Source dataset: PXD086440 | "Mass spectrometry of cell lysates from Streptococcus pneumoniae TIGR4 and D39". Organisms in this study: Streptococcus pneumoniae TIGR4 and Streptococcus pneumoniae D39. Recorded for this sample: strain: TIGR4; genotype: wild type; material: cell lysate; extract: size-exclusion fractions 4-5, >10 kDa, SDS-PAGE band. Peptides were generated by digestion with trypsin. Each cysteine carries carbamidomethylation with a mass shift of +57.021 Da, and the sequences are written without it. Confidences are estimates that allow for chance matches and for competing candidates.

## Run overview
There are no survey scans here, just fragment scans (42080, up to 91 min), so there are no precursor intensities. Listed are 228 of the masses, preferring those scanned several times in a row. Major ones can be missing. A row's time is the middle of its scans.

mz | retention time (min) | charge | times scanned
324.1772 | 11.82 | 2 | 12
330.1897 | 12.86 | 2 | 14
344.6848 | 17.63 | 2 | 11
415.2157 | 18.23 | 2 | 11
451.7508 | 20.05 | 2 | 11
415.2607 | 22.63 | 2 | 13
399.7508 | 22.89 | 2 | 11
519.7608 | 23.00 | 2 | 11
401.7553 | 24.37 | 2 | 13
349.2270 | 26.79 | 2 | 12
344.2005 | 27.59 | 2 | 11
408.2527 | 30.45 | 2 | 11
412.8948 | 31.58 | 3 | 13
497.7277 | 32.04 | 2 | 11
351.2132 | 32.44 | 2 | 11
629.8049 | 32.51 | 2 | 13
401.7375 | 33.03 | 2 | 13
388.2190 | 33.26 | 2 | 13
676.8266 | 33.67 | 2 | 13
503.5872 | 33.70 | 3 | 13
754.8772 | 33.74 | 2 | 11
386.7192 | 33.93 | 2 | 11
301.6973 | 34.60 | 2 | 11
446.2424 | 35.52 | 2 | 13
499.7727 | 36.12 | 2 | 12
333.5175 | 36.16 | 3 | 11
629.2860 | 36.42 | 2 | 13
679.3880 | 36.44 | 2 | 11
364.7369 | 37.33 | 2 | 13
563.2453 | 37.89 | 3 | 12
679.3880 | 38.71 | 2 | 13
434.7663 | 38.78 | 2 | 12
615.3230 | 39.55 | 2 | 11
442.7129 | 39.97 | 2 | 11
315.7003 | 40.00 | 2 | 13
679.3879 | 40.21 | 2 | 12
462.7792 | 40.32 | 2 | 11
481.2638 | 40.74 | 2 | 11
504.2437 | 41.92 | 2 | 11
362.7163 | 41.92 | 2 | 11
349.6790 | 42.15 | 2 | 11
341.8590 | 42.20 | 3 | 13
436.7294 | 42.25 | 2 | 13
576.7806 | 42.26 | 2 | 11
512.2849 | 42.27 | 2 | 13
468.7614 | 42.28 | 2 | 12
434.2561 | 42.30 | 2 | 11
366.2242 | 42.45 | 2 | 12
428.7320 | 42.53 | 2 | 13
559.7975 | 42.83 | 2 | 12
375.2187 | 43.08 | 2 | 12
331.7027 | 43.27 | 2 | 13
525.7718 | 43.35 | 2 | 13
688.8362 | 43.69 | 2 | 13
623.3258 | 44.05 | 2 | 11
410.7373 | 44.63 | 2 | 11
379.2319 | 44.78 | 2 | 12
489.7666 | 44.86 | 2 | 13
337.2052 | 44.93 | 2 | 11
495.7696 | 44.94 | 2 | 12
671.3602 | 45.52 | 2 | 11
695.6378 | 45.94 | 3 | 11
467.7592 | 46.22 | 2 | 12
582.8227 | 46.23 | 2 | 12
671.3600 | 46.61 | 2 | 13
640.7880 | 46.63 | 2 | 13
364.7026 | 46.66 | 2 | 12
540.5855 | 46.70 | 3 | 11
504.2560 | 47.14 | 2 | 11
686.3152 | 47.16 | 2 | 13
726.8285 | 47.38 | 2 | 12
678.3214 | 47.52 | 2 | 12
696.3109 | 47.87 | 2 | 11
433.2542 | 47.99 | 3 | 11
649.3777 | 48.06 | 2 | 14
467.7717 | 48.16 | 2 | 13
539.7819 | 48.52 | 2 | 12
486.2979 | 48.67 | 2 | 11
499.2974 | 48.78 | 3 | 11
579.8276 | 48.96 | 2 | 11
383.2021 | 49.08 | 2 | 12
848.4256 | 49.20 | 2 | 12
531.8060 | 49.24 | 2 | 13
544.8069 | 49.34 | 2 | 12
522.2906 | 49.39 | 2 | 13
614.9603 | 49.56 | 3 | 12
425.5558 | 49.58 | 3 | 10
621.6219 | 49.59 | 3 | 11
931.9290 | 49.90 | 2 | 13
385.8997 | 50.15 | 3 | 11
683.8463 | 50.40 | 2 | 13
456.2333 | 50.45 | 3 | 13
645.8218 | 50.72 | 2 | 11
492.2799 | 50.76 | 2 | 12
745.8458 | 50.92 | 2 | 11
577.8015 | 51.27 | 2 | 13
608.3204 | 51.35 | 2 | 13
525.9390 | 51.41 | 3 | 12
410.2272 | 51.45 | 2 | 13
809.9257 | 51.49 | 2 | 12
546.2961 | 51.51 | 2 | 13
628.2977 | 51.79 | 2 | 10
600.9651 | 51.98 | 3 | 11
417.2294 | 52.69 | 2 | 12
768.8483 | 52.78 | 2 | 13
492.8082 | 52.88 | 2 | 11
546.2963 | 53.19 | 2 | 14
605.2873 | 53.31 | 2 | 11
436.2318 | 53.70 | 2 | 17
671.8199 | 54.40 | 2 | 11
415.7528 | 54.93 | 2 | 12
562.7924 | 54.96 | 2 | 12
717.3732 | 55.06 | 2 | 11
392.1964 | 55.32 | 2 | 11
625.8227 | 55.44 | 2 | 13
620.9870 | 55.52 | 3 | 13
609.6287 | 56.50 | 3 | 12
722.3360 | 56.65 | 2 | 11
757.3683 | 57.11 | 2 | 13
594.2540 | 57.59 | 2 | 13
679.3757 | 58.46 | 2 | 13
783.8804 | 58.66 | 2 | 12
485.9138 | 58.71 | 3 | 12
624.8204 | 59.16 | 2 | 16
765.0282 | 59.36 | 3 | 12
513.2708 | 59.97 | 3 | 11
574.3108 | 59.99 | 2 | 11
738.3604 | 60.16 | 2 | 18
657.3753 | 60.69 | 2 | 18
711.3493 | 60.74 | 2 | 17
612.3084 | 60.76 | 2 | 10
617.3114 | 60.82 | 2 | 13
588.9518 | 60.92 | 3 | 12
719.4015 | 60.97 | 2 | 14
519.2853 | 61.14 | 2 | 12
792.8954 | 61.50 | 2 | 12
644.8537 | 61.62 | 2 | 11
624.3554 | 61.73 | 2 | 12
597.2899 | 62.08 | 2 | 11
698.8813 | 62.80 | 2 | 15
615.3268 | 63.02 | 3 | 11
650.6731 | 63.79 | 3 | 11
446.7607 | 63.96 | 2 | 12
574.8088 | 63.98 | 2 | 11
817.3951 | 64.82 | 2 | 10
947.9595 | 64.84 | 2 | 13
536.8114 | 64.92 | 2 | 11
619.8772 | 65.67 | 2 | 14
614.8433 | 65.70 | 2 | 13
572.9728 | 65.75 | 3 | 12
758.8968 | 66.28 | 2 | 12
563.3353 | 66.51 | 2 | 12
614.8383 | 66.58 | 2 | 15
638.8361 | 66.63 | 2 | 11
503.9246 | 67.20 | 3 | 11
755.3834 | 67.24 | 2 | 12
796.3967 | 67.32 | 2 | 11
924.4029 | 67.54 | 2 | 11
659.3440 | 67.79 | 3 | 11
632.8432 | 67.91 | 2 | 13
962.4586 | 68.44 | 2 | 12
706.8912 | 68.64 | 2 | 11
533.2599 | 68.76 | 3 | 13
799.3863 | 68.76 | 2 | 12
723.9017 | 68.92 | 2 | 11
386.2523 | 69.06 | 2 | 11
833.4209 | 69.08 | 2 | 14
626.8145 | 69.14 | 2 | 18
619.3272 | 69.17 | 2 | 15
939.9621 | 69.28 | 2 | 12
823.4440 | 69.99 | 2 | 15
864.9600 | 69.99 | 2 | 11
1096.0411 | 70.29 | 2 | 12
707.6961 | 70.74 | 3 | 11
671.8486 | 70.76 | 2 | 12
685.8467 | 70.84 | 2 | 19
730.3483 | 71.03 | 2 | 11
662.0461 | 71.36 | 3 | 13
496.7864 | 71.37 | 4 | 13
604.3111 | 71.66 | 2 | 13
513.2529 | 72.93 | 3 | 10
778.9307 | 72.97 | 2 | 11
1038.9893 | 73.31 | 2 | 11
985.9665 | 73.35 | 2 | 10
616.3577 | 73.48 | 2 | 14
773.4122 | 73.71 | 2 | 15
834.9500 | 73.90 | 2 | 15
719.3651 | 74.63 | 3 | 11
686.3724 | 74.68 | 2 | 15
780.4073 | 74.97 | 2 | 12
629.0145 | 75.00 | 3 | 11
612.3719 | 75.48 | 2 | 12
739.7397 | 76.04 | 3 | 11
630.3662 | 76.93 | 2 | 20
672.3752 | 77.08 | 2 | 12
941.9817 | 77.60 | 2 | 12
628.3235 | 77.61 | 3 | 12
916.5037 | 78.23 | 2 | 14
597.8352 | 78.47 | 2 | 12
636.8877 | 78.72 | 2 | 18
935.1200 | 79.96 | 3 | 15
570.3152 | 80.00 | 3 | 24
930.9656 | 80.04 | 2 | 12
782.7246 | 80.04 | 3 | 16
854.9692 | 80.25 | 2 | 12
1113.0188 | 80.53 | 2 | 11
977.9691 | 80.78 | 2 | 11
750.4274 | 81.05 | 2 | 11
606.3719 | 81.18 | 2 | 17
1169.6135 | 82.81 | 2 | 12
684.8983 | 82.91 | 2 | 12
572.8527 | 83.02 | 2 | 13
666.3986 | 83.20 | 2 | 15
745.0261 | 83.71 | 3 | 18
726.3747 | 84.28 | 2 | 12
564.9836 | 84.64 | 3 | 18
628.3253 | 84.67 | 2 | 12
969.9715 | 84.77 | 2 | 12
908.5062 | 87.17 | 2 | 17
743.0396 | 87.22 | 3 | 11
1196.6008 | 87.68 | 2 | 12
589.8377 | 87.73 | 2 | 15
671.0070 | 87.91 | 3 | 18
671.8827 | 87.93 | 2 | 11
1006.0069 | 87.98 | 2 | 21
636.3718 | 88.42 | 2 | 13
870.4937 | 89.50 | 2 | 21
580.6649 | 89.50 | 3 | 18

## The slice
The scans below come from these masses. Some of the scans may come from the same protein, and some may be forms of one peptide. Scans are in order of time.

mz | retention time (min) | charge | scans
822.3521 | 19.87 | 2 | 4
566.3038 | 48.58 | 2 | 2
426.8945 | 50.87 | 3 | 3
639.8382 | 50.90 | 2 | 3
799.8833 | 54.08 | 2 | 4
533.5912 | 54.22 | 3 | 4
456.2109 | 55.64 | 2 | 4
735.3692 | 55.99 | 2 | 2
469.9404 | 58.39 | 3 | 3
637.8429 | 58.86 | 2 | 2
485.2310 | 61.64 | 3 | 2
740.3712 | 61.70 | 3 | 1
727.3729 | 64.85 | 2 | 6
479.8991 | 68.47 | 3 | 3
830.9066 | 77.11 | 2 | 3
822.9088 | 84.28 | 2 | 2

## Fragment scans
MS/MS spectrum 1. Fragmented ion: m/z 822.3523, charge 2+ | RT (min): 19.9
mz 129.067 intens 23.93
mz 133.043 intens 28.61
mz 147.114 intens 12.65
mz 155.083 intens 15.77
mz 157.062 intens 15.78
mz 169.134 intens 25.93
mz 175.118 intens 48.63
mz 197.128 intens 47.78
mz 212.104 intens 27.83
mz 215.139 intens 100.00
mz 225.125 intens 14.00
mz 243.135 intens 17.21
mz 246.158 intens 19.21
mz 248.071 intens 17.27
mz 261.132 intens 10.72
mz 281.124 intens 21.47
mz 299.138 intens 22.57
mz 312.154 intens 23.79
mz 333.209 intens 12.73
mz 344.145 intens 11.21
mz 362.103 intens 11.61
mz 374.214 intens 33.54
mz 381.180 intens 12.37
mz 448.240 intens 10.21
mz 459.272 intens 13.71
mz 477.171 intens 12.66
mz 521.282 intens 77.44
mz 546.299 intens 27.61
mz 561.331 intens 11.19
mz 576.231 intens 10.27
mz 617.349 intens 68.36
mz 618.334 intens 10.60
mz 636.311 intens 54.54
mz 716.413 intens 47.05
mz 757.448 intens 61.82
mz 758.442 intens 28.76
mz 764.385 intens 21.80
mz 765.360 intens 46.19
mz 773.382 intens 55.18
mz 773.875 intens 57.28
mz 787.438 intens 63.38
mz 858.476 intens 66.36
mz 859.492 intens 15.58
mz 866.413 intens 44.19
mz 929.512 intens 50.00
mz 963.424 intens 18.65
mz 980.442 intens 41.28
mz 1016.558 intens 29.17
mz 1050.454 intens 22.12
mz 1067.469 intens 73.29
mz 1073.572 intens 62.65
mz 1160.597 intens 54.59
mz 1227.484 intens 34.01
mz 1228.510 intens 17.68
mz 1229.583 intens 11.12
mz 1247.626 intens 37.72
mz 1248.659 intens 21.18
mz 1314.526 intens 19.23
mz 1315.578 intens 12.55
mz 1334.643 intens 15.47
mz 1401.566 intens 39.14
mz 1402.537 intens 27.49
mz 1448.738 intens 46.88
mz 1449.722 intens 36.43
Marked peaks: 215.139 = a2; 521.282 = y4; 1067.469 = y9; 636.311 = y5; 175.118 = y1; 765.360 = y6; 866.413 = y7; 980.442 = y8; 1401.566 = y12; 1227.484 = y10; 374.214 = y3; 133.043 = immonium C(cam); 312.154 = b3-H2O; 1050.454 = y9-NH3; 1314.526 = y11; 246.158 = y2; 963.424 = y8-NH3; 243.135 = b2; 225.125 = b2-H2O
Ranked matches:
- EISSCSNTEDFQAR	secure
Source protein: Serine--tRNA ligase (serS, Q04M63)
Likely also present: VPGGSSSGSAAAVASGQVR/2 at m/z 822.92, with 197.128 = b2; 546.299 = y5; 787.438 = y8; 858.476 = y9; 929.512 = y10; 1073.572 = y12; 1160.597 = y13; 1247.626 = y14

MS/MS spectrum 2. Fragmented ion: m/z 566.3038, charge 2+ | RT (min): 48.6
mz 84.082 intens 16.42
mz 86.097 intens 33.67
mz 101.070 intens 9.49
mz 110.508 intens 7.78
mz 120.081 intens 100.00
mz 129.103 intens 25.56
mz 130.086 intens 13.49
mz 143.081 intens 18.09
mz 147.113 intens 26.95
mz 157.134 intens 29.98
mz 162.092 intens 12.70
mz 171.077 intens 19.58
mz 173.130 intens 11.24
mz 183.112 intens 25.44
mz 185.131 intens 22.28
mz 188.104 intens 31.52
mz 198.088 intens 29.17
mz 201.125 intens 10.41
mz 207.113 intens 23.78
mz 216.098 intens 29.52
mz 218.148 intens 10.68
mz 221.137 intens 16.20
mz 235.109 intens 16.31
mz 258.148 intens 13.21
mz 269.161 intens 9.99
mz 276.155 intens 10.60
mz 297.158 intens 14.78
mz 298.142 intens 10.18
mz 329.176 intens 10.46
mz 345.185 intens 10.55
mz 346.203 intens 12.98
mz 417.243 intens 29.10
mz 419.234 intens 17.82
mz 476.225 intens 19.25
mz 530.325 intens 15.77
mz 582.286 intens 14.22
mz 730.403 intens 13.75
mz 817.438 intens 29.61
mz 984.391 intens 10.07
Marked peaks: 86.097 = immonium L/I; 188.104 = a2; 817.438 = y8; 216.098 = b2; 198.088 = b2-H2O; 417.243 = y4; 147.113 = y1; 84.082 = immonium K-NH3; 530.325 = y5; 297.158 = b3-H2O; 730.403 = y7; 130.086 = y1-NH3; 346.203 = y3; 218.148 = y2; 329.176 = y3-NH3; 201.125 = y2-NH3; 298.142 = b3-NH3; 101.070 = immonium Q
Ranked matches:
- NTVSAEIAQAK	secure
Source protein: Serine--tRNA ligase (serS, Q04M63)

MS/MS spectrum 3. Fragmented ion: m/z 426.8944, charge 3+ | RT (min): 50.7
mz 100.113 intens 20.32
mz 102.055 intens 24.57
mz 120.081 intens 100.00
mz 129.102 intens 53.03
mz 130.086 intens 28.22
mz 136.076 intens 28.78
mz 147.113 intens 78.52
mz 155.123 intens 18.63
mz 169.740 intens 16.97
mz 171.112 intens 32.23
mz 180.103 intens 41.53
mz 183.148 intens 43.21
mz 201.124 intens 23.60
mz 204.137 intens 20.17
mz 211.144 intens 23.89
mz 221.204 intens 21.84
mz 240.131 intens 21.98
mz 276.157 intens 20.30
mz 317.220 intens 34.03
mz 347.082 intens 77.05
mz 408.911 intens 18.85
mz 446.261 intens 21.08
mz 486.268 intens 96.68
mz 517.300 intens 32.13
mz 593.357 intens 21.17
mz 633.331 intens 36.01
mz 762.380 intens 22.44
Marked peaks: 120.081 = immonium F; 486.268 = b4; 147.113 = y1; 129.102 = y1-H2O; 633.331 = b5; 171.112 = int(AV); 517.300 = y5; 130.086 = y1-NH3; 102.055 = immonium E; 762.380 = b6; 446.261 = y4; 276.157 = y2
Ranked matches:
- IRTDFEAVAEK	secure
Source protein: Serine--tRNA ligase (serS, Q04M63)

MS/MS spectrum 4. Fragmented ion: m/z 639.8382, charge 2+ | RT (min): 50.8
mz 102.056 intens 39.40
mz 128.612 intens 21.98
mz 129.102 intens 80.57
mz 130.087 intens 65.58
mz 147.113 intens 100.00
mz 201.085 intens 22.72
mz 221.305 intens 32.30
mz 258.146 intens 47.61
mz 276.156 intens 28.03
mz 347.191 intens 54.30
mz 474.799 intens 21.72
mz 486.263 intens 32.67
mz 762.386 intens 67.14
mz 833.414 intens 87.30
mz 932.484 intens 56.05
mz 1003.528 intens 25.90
The same neutral mass as scan 3, in a different charge state and at about the same time. Recurring here: scan 3's b4, b6, y1 and y2.
Marked peaks: 147.113 = y1; 833.414 = b7; 129.102 = y1-H2O; 762.386 = b6; 130.087 = y1-NH3; 932.484 = b8; 347.191 = y3; 258.146 = y2-H2O; 102.056 = immonium E; 486.263 = b4; 276.156 = y2; 1003.528 = b9
Ranked matches:
- IRTDFEAVAEK	secure
Source protein: Serine--tRNA ligase (serS, Q04M63)

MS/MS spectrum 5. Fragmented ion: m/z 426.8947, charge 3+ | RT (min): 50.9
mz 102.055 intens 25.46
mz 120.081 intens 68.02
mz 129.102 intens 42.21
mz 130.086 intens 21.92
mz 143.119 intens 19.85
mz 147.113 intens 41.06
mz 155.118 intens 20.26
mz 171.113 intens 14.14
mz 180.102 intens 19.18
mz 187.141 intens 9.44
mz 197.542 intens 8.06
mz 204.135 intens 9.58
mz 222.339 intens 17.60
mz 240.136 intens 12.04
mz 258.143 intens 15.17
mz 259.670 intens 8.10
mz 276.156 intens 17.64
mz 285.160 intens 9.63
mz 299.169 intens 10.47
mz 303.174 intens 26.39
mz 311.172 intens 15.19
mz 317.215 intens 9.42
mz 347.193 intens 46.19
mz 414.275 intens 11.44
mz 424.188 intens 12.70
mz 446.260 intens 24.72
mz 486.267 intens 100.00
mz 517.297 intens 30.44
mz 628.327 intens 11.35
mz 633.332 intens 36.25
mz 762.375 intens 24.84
Same neutral mass as scan 4, in a different charge state and at about the same time. The peaks in common include scan 4's b4, b6, y1, y2 and y3.
Marked peaks: 486.267 = b4; 120.081 = immonium F; 347.193 = y3; 129.102 = y1-H2O; 147.113 = y1; 633.332 = b5; 517.297 = y5; 102.055 = immonium E; 762.375 = b6; 446.260 = y4; 130.086 = y1-NH3; 143.119 = int(AV-CO); 276.156 = y2; 258.143 = y2-H2O; 171.113 = int(AV); 628.327 = y6-H2O
Ranked matches:
- IRTDFEAVAEK	secure
Source protein: Serine--tRNA ligase (serS, Q04M63)

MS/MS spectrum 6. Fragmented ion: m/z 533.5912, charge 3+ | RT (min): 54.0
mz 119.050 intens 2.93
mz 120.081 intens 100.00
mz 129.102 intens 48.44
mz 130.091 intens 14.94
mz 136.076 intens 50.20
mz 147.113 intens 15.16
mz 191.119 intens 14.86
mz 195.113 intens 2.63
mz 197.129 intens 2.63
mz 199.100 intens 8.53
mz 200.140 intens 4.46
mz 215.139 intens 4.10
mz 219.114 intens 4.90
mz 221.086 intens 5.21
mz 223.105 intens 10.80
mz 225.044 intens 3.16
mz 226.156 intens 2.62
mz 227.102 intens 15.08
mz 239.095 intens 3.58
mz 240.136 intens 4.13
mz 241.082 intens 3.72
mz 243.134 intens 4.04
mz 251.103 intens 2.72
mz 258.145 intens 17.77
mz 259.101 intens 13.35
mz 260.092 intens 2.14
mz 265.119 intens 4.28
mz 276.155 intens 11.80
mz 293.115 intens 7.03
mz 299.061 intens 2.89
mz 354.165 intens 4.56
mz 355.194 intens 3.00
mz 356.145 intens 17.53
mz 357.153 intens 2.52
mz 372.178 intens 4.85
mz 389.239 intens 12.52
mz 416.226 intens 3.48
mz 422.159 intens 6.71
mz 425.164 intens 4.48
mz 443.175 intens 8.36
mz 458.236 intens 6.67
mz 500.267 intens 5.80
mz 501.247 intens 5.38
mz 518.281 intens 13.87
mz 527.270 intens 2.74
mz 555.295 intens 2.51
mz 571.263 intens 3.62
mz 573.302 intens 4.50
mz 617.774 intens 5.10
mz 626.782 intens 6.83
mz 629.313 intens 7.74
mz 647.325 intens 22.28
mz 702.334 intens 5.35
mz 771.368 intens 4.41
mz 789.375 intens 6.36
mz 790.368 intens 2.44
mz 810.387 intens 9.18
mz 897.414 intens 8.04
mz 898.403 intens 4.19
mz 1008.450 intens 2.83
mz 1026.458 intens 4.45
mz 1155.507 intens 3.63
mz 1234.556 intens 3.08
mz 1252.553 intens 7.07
Marked peaks: 120.081 = immonium F; 136.076 = immonium Y; 129.102 = y1-H2O; 647.325 = y5; 258.145 = y2-H2O; 356.145 = int(PEE); 147.113 = y1; 227.102 = int(PE); 191.119 = a2; 518.281 = y4; 389.239 = y3; 276.155 = y2; 223.105 = int(SY-CO); 810.387 = y6; 443.175 = int(PEES); 897.414 = y7; 629.313 = y5-H2O; 1252.553 = y10; 293.115 = int(YE); 626.782 = y10++; 789.375 = b7; 500.267 = y4-H2O; 501.247 = y4-NH3; 702.334 = b6; 617.774 = y10-H2O++; 219.114 = b2; 372.178 = int(EEL); 354.165 = int(EEL-H2O); 573.302 = b5; 200.140 = int(AK); 1026.458 = y8; 771.368 = b7-H2O; 265.119 = int(YE-CO); 215.139 = int(EL-CO); 243.134 = int(EL); 1155.507 = y9; 1234.556 = y10-H2O; 355.194 = int(KPE); 1008.450 = y8-H2O; 251.103 = int(SY); 226.156 = int(KP); 555.295 = b5-H2O
Ranked matches:
- FAKPEESYEELEK	secure
Source protein: Serine--tRNA ligase (serS, Q04M63)

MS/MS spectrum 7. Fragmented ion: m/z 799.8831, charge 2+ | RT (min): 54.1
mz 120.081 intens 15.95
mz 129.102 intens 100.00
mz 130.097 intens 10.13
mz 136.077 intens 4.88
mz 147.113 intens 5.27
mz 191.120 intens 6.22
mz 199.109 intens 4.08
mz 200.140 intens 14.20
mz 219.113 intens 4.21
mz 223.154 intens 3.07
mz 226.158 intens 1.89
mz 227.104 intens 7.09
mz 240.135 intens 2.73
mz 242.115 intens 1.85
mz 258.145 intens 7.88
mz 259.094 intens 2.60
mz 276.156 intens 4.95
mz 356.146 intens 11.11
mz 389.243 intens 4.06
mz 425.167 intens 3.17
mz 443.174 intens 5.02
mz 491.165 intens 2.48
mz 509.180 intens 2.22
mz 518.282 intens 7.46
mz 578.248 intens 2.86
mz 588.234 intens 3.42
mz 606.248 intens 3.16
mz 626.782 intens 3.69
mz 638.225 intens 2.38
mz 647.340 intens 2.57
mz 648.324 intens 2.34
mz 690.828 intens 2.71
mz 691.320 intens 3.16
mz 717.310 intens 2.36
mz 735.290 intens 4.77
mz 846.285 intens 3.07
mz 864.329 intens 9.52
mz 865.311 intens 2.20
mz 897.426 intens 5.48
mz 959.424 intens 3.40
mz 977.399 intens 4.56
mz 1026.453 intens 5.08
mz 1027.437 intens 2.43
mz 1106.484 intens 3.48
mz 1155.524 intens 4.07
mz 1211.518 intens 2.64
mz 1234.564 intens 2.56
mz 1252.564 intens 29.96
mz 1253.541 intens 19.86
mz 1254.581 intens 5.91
The same neutral mass as scan 6, at another charge and at about the same time. Recurring here: that scan's y2, y3, y4, y7, y8, y9, y10 and y10++.
Marked peaks: 129.102 = y1-H2O; 1252.564 = y10; 120.081 = immonium F; 356.146 = int(PEE); 258.145 = y2-H2O; 518.282 = y4; 191.120 = a2; 897.426 = y7; 147.113 = y1; 1026.453 = y8; 443.174 = int(PEES); 276.156 = y2; 136.077 = immonium Y; 219.113 = b2; 1155.524 = y9; 389.243 = y3; 626.782 = y10++; 578.248 = y9++; 690.828 = y11++; 1234.564 = y10-H2O
Ranked matches:
- FAKPEESYEELEK	secure
Source protein: Serine--tRNA ligase (serS, Q04M63)

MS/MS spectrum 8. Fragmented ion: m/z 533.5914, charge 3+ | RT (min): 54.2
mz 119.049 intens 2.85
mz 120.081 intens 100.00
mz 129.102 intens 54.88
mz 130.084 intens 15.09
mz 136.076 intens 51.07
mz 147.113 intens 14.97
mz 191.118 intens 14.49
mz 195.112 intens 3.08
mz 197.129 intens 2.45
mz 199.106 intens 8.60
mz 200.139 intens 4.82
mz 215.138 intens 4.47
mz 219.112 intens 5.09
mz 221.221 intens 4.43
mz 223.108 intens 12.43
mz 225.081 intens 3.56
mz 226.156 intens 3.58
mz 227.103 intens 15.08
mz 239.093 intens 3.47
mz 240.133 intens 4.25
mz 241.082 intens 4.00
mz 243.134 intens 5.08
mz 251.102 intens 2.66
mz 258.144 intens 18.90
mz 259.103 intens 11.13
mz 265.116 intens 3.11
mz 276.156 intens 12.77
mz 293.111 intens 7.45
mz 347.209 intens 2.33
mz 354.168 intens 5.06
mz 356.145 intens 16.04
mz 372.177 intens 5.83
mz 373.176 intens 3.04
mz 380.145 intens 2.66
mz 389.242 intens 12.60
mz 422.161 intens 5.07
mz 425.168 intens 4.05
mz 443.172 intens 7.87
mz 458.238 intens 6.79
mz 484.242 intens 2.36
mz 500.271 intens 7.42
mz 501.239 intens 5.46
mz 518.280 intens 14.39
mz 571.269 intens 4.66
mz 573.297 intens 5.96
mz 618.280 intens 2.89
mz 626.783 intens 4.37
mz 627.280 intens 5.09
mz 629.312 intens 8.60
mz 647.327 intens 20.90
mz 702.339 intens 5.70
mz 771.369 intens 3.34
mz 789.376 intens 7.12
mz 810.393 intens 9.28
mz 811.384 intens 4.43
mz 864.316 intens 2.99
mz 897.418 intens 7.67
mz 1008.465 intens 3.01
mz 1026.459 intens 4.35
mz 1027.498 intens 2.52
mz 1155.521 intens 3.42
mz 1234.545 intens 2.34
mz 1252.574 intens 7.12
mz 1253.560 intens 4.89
The same precursor as scan 6 and at about the same time. Recurring here: that scan's y4, y5, y6, y7, y8, y9, y10 and y10++.
Marked peaks: 120.081 = immonium F; 129.102 = y1-H2O; 136.076 = immonium Y; 647.327 = y5; 258.144 = y2-H2O; 356.145 = int(PEE); 130.084 = y1-NH3; 227.103 = int(PE); 147.113 = y1; 191.118 = a2; 518.280 = y4; 276.156 = y2; 389.242 = y3; 223.108 = int(SY-CO); 810.393 = y6; 199.106 = int(PE-CO); 629.312 = y5-H2O; 897.418 = y7; 500.271 = y4-H2O; 789.376 = b7; 1252.574 = y10; 573.297 = b5; 372.177 = int(EEL); 702.339 = b6; 219.112 = b2; 627.280 = y10++ isotope; 243.134 = int(EL); 354.168 = int(EEL-H2O); 200.139 = int(AK); 215.138 = int(EL-CO); 626.783 = y10++; 1026.459 = y8; 226.156 = int(KP); 1155.521 = y9; 771.369 = b7-H2O; 1008.465 = y8-H2O; 618.280 = y10-NH3++; 251.102 = int(SY); 380.145 = int(ESY); 484.242 = int(KPEE); 1234.545 = y10-H2O; 347.209 = b3
Ranked matches:
- FAKPEESYEELEK	secure
Source protein: Serine--tRNA ligase (serS, Q04M63)

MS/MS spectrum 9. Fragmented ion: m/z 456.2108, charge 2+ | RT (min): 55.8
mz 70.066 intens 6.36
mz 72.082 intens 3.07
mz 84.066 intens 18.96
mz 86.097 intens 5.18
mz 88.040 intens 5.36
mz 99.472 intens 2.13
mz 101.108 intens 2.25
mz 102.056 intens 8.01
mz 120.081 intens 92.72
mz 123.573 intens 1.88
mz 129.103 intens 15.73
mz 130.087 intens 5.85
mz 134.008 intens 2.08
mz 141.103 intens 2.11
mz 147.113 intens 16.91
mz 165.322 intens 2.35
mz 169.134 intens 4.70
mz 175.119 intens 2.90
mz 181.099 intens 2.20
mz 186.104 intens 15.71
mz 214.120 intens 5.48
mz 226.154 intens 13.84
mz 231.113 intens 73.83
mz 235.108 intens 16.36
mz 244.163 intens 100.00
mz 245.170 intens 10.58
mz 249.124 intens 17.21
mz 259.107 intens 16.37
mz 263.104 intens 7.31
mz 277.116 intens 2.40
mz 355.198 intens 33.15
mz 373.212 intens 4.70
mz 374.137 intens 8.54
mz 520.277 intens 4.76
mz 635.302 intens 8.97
Marked peaks: 244.163 = y2; 120.081 = immonium F; 355.198 = y3-H2O; 249.124 = a2; 147.113 = y1; 259.107 = b2-H2O; 235.108 = int(FD-CO); 129.103 = y1-H2O; 226.154 = y2-H2O; 635.302 = y5; 374.137 = b3-H2O; 102.056 = a1; 263.104 = int(FD); 70.066 = immonium P; 130.087 = y1-NH3; 88.040 = immonium D; 520.277 = y4; 373.212 = y3; 277.116 = b2; 101.108 = immonium K
Ranked matches:
- EFDFEPK	secure
Source protein: Serine--tRNA ligase (serS, Q04M63)

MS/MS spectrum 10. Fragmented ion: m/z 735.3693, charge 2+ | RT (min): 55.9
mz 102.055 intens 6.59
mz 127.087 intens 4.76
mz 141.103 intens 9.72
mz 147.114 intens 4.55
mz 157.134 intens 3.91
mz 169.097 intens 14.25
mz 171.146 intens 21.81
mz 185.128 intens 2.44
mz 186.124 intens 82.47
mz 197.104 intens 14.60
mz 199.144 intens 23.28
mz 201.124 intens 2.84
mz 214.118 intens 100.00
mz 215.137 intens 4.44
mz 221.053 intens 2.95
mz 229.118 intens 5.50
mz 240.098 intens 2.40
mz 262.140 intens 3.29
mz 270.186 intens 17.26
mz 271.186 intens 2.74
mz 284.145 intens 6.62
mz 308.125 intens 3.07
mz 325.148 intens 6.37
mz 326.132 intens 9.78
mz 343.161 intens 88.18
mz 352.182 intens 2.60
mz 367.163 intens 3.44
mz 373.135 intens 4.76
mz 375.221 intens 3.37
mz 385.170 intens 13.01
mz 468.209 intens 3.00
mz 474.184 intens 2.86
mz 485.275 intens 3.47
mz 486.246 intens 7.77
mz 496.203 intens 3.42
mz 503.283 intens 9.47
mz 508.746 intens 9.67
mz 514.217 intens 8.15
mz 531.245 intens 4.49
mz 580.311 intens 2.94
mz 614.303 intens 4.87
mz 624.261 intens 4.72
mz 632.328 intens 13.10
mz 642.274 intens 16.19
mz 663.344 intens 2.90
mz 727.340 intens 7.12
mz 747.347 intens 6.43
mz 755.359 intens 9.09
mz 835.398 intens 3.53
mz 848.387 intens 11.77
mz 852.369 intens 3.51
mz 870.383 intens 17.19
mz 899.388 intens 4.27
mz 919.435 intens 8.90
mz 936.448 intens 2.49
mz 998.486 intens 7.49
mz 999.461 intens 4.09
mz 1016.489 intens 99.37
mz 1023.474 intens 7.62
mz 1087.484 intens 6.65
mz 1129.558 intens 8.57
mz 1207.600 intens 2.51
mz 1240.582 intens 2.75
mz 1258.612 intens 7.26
Marked peaks: 199.144 = b2; 171.146 = a2; 270.186 = b3; 1023.474 = y11-CH4SO; 727.340 = y7; 1087.484 = y11; 147.114 = y1; 899.388 = y9; 835.398 = y9-CH4SO; 580.311 = y6; 663.344 = y7-CH4SO; 201.124 = y2-NH3; 1207.600 = y13-CH4SO; 936.448 = y10-CH4SO
Ranked matches:
- VVALSTGDM(ox)GFSAAK	probable
Source protein: a variant or close relative of Serine--tRNA ligase (serS, Q04M63)
Likely also present: NVEIPATDEQLDK/2 at m/z 736.37, with 214.118 = b2; 262.140 = y2; 343.161 = b3; 503.283 = y4; 632.328 = y5; 919.435 = y8; 1016.489 = y9; 1258.612 = y11

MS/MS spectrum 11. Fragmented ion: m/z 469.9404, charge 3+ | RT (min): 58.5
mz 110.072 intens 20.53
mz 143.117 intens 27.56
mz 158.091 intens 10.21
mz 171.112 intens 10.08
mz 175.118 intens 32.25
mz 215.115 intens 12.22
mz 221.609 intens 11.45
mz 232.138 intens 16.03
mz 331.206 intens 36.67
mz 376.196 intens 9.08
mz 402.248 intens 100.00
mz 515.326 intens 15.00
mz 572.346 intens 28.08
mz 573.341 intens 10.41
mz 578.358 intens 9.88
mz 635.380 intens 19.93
Marked peaks: 402.248 = y4; 331.206 = y3; 175.118 = y1; 572.346 = y6; 143.117 = int(GL-CO); 110.072 = immonium H; 232.138 = y2; 515.326 = y5; 215.115 = y2-NH3; 158.091 = y1-NH3; 171.112 = int(GL); 578.358 = b5
Ranked matches:
- LLHTLNGSGLAVGR	secure
Source protein: Serine--tRNA ligase (serS, Q04M63)

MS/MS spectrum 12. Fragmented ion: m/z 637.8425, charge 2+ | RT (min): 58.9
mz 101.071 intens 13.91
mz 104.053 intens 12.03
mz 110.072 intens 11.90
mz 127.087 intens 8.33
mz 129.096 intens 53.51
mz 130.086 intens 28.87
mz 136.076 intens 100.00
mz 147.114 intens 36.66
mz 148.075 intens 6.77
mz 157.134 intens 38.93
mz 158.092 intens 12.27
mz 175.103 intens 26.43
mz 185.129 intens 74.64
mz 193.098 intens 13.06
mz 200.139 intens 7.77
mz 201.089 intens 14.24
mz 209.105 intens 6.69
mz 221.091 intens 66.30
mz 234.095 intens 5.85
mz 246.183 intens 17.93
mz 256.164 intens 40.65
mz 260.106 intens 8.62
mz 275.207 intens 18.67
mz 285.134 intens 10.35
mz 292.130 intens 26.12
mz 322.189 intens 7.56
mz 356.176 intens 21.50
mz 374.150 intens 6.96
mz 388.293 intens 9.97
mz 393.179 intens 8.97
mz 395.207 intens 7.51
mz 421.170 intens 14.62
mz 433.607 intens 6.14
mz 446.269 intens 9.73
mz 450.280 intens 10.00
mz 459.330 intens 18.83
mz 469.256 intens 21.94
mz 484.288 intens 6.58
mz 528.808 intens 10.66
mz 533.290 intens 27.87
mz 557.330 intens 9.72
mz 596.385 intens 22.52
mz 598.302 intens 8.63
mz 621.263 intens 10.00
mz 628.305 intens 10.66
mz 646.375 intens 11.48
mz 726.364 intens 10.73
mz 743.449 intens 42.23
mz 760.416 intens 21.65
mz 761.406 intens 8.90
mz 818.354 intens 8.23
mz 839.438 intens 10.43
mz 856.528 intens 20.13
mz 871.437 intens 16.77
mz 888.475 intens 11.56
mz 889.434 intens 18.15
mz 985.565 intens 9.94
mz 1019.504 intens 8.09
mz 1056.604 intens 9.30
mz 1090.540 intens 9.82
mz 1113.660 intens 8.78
Marked peaks: 185.129 = b2; 256.164 = b3; 157.134 = a2; 147.114 = y1; 130.086 = y1-NH3; 533.290 = y5; 760.416 = y7; 246.183 = y2; 871.437 = y8-NH3; 101.071 = immonium Q; 104.053 = immonium M; 888.475 = y8; 646.375 = y6; 1090.540 = y10; 446.269 = y4; 1019.504 = y9; 374.150 = int(MQN)
Ranked matches:
- IAAMQNLSAEVK	secure
Source protein: Serine--tRNA ligase (serS, Q04M63)

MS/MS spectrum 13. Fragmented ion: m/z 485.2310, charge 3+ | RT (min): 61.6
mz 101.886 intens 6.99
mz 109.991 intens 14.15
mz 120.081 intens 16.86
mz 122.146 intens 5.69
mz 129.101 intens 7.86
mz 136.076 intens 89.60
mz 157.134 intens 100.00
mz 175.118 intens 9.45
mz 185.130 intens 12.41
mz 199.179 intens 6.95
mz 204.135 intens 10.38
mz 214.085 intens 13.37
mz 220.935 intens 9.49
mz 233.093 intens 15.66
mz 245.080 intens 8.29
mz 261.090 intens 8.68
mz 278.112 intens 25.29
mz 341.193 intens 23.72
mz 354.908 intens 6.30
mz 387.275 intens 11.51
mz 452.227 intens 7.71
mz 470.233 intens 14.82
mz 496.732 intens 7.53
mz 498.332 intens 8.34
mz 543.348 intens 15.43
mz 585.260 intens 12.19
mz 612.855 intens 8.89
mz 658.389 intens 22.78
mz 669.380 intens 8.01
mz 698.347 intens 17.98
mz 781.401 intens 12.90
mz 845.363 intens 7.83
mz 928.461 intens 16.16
Marked peaks: 157.134 = a2; 136.076 = immonium Y; 278.112 = int(YN); 341.193 = y3; 698.347 = y6; 120.081 = immonium F; 470.233 = y4; 185.130 = b2; 585.260 = y5; 204.135 = y2; 129.101 = y1-H2O; 452.227 = y4-H2O; 496.732 = y8++
Ranked matches:
- AIYNFM(ox)LDEHGK	secure
Source protein: Serine--tRNA ligase (serS, Q04M63)

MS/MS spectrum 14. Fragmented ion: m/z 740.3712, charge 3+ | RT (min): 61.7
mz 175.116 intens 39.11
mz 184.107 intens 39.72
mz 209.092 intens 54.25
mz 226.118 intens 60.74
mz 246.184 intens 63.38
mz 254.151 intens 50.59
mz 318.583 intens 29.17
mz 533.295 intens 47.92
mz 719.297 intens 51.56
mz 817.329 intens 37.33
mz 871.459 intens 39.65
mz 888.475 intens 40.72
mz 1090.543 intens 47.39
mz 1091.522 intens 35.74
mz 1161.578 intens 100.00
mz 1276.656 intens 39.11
Against scan 12, this peptide measures about 944.42 Da heavier. Recurring here: scan 12's y2, y5, y8 and y10.
Marked peaks: 1161.578 = y11; 246.184 = y2; 226.118 = b2-NH3; 533.295 = y5; 1090.543 = y10; 888.475 = y8; 871.459 = y8-NH3; 817.329 = b7
Ranked matches:
- NKENTDDKIAAMQNLSAEVK	probable
Source protein: Serine--tRNA ligase (serS, Q04M63)

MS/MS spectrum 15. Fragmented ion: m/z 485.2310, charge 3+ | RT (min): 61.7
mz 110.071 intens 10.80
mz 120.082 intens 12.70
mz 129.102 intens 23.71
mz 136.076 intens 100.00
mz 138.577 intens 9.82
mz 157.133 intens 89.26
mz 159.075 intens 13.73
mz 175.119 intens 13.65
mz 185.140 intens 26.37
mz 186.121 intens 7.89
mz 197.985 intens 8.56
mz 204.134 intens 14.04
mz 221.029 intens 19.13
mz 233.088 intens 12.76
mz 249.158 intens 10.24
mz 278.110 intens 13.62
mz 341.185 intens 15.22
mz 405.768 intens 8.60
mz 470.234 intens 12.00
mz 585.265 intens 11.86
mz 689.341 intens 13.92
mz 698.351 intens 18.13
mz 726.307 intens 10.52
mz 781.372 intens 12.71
The same precursor as scan 13 and at about the same time. The peaks in common include scan 13's y2, y4, y5 and y6.
Marked peaks: 136.076 = immonium Y; 157.133 = a2; 129.102 = y1-H2O; 698.351 = y6; 204.134 = y2; 120.082 = immonium F; 470.234 = y4; 585.265 = y5; 110.071 = immonium H
Ranked matches:
- AIYNFM(ox)LDEHGK	probable
Source protein: Serine--tRNA ligase (serS, Q04M63)

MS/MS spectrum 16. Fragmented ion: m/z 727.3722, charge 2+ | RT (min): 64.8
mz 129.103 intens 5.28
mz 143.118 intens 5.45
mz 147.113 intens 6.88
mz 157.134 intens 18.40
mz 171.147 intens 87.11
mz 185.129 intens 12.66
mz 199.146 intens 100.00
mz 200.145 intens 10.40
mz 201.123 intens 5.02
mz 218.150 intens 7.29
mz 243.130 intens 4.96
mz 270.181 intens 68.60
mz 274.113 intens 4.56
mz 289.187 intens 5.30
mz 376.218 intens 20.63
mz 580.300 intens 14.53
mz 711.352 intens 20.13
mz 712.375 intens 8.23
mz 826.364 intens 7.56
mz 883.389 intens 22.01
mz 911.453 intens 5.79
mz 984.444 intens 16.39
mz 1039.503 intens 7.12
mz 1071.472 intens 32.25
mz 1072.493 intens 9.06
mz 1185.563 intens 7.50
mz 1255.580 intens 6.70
Relative to scan 10, the neutral mass is about 15.99 Da lighter. Recurring here: that scan's b2, b3, y1 and y6. Shifted by that mass: scan 10's y7 to 711.352, y9 to 883.389, y11 to 1071.472.
Marked peaks: 199.146 = b2; 171.147 = a2; 270.181 = b3; 1071.472 = y11; 883.389 = y9; 376.218 = y4; 711.352 = y7; 157.134 = int(AL-CO); 984.444 = y10; 580.300 = y6; 185.129 = int(AL); 826.364 = y8; 218.150 = y2; 147.113 = y1; 1255.580 = y13; 289.187 = y3; 129.103 = y1-H2O; 201.123 = y2-NH3
Ranked matches:
- VVALSTGDMGFSAAK	secure
Source protein: a variant or close relative of Serine--tRNA ligase (serS, Q04M63)

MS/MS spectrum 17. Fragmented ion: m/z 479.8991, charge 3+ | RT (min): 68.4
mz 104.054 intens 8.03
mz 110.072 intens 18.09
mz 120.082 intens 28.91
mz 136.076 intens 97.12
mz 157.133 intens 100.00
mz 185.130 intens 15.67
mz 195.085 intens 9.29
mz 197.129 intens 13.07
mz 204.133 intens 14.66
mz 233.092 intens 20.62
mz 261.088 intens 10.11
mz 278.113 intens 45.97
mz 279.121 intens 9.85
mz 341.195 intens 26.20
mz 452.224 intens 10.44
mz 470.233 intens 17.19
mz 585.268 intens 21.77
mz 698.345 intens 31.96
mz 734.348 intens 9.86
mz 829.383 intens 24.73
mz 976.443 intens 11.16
Compared with scan 13, this peptide measures about 16.00 Da lighter. Recurring here: scan 13's b2, y2, y3, y4, y5 and y6.
Marked peaks: 157.133 = a2; 136.076 = immonium Y; 278.113 = int(YN); 698.345 = y6; 120.082 = immonium F; 341.195 = y3; 829.383 = y7; 585.268 = y5; 110.072 = immonium H; 470.233 = y4; 185.130 = b2; 204.133 = y2; 976.443 = y8; 452.224 = y4-H2O; 195.085 = int(HG); 104.054 = immonium M
Ranked matches:
- AIYNFMLDEHGK	secure
Source protein: Serine--tRNA ligase (serS, Q04M63)

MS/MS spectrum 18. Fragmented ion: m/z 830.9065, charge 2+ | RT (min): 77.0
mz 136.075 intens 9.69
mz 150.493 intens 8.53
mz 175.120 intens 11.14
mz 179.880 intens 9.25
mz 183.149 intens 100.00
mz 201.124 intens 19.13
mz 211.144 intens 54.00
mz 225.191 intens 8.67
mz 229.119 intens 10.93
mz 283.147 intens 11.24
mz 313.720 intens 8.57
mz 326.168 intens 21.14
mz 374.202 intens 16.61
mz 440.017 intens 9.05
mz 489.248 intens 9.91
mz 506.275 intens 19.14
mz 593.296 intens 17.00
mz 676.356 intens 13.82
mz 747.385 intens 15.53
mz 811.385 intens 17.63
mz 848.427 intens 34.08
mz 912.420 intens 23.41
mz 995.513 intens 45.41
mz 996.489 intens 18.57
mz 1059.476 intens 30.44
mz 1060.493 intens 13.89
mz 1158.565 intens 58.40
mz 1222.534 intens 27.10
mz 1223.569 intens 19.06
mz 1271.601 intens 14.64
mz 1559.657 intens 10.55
Marked peaks: 848.427 = y8-CH4SO; 1059.476 = y9; 1222.534 = y10; 912.420 = y8; 326.168 = b3; 506.275 = y4; 201.124 = a2; 811.385 = y7; 593.296 = y5; 175.120 = y1; 229.119 = b2; 489.248 = y4-NH3; 136.075 = immonium Y
Ranked matches:
- DLPIYFTAM(ox)SPSFR	secure
Source protein: Serine--tRNA ligase (serS, Q04M63)

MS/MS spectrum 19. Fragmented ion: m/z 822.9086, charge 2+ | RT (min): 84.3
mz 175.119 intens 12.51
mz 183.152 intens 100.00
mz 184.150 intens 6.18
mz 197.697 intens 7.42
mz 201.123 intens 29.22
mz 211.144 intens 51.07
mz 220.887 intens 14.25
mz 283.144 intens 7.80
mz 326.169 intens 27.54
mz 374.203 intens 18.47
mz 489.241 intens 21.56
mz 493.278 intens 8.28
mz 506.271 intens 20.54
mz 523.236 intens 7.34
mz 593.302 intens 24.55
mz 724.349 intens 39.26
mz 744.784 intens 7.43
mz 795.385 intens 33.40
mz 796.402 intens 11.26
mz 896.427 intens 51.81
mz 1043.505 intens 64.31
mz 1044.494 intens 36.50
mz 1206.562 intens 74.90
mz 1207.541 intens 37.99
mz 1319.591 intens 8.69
Relative to scan 18, the neutral mass is about 16.00 Da lighter. Shared peaks include that scan's b3, y1, y4 and y5. Shifted by that mass: scan 18's y7 to 795.385, y8 to 896.427, y10 to 1206.562.
Marked peaks: 1206.562 = y10; 1043.505 = y9; 896.427 = y8; 211.144 = int(LP); 724.349 = y6; 795.385 = y7; 201.123 = a2; 326.169 = b3; 593.302 = y5; 489.241 = y4-NH3; 506.271 = y4; 175.119 = y1
Ranked matches:
- DLPIYFTAMSPSFR	secure
Source protein: Serine--tRNA ligase (serS, Q04M63)

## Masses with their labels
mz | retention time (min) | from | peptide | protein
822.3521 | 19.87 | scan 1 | EISSCSNTEDFQAR | serS
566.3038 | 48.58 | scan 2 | NTVSAEIAQAK | serS
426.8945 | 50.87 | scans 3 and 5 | IRTDFEAVAEK | serS
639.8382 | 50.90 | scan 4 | IRTDFEAVAEK | serS
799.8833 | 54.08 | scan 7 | FAKPEESYEELEK | serS
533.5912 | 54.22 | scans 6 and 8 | FAKPEESYEELEK | serS
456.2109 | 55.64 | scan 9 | EFDFEPK | serS
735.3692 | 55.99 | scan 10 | VVALSTGDM(ox)GFSAAK | a variant or close relative of serS
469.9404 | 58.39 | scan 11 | LLHTLNGSGLAVGR | serS
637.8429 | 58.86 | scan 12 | IAAMQNLSAEVK | serS
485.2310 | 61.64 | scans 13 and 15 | AIYNFM(ox)LDEHGK | serS
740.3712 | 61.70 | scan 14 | NKENTDDKIAAMQNLSAEVK | serS
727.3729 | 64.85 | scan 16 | VVALSTGDMGFSAAK | a variant or close relative of serS
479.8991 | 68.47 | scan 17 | AIYNFMLDEHGK | serS
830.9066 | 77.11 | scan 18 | DLPIYFTAM(ox)SPSFR | serS
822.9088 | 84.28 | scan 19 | DLPIYFTAMSPSFR | serS

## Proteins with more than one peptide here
- Scans 1, 2, 3, 4, 5, 6, 7, 8, 9, 10, 11, 12, 13, 14, 15, 16, 17, 18 and 19: 11 peptides of Serine--tRNA ligase (serS, Q04M63) or of its close relatives.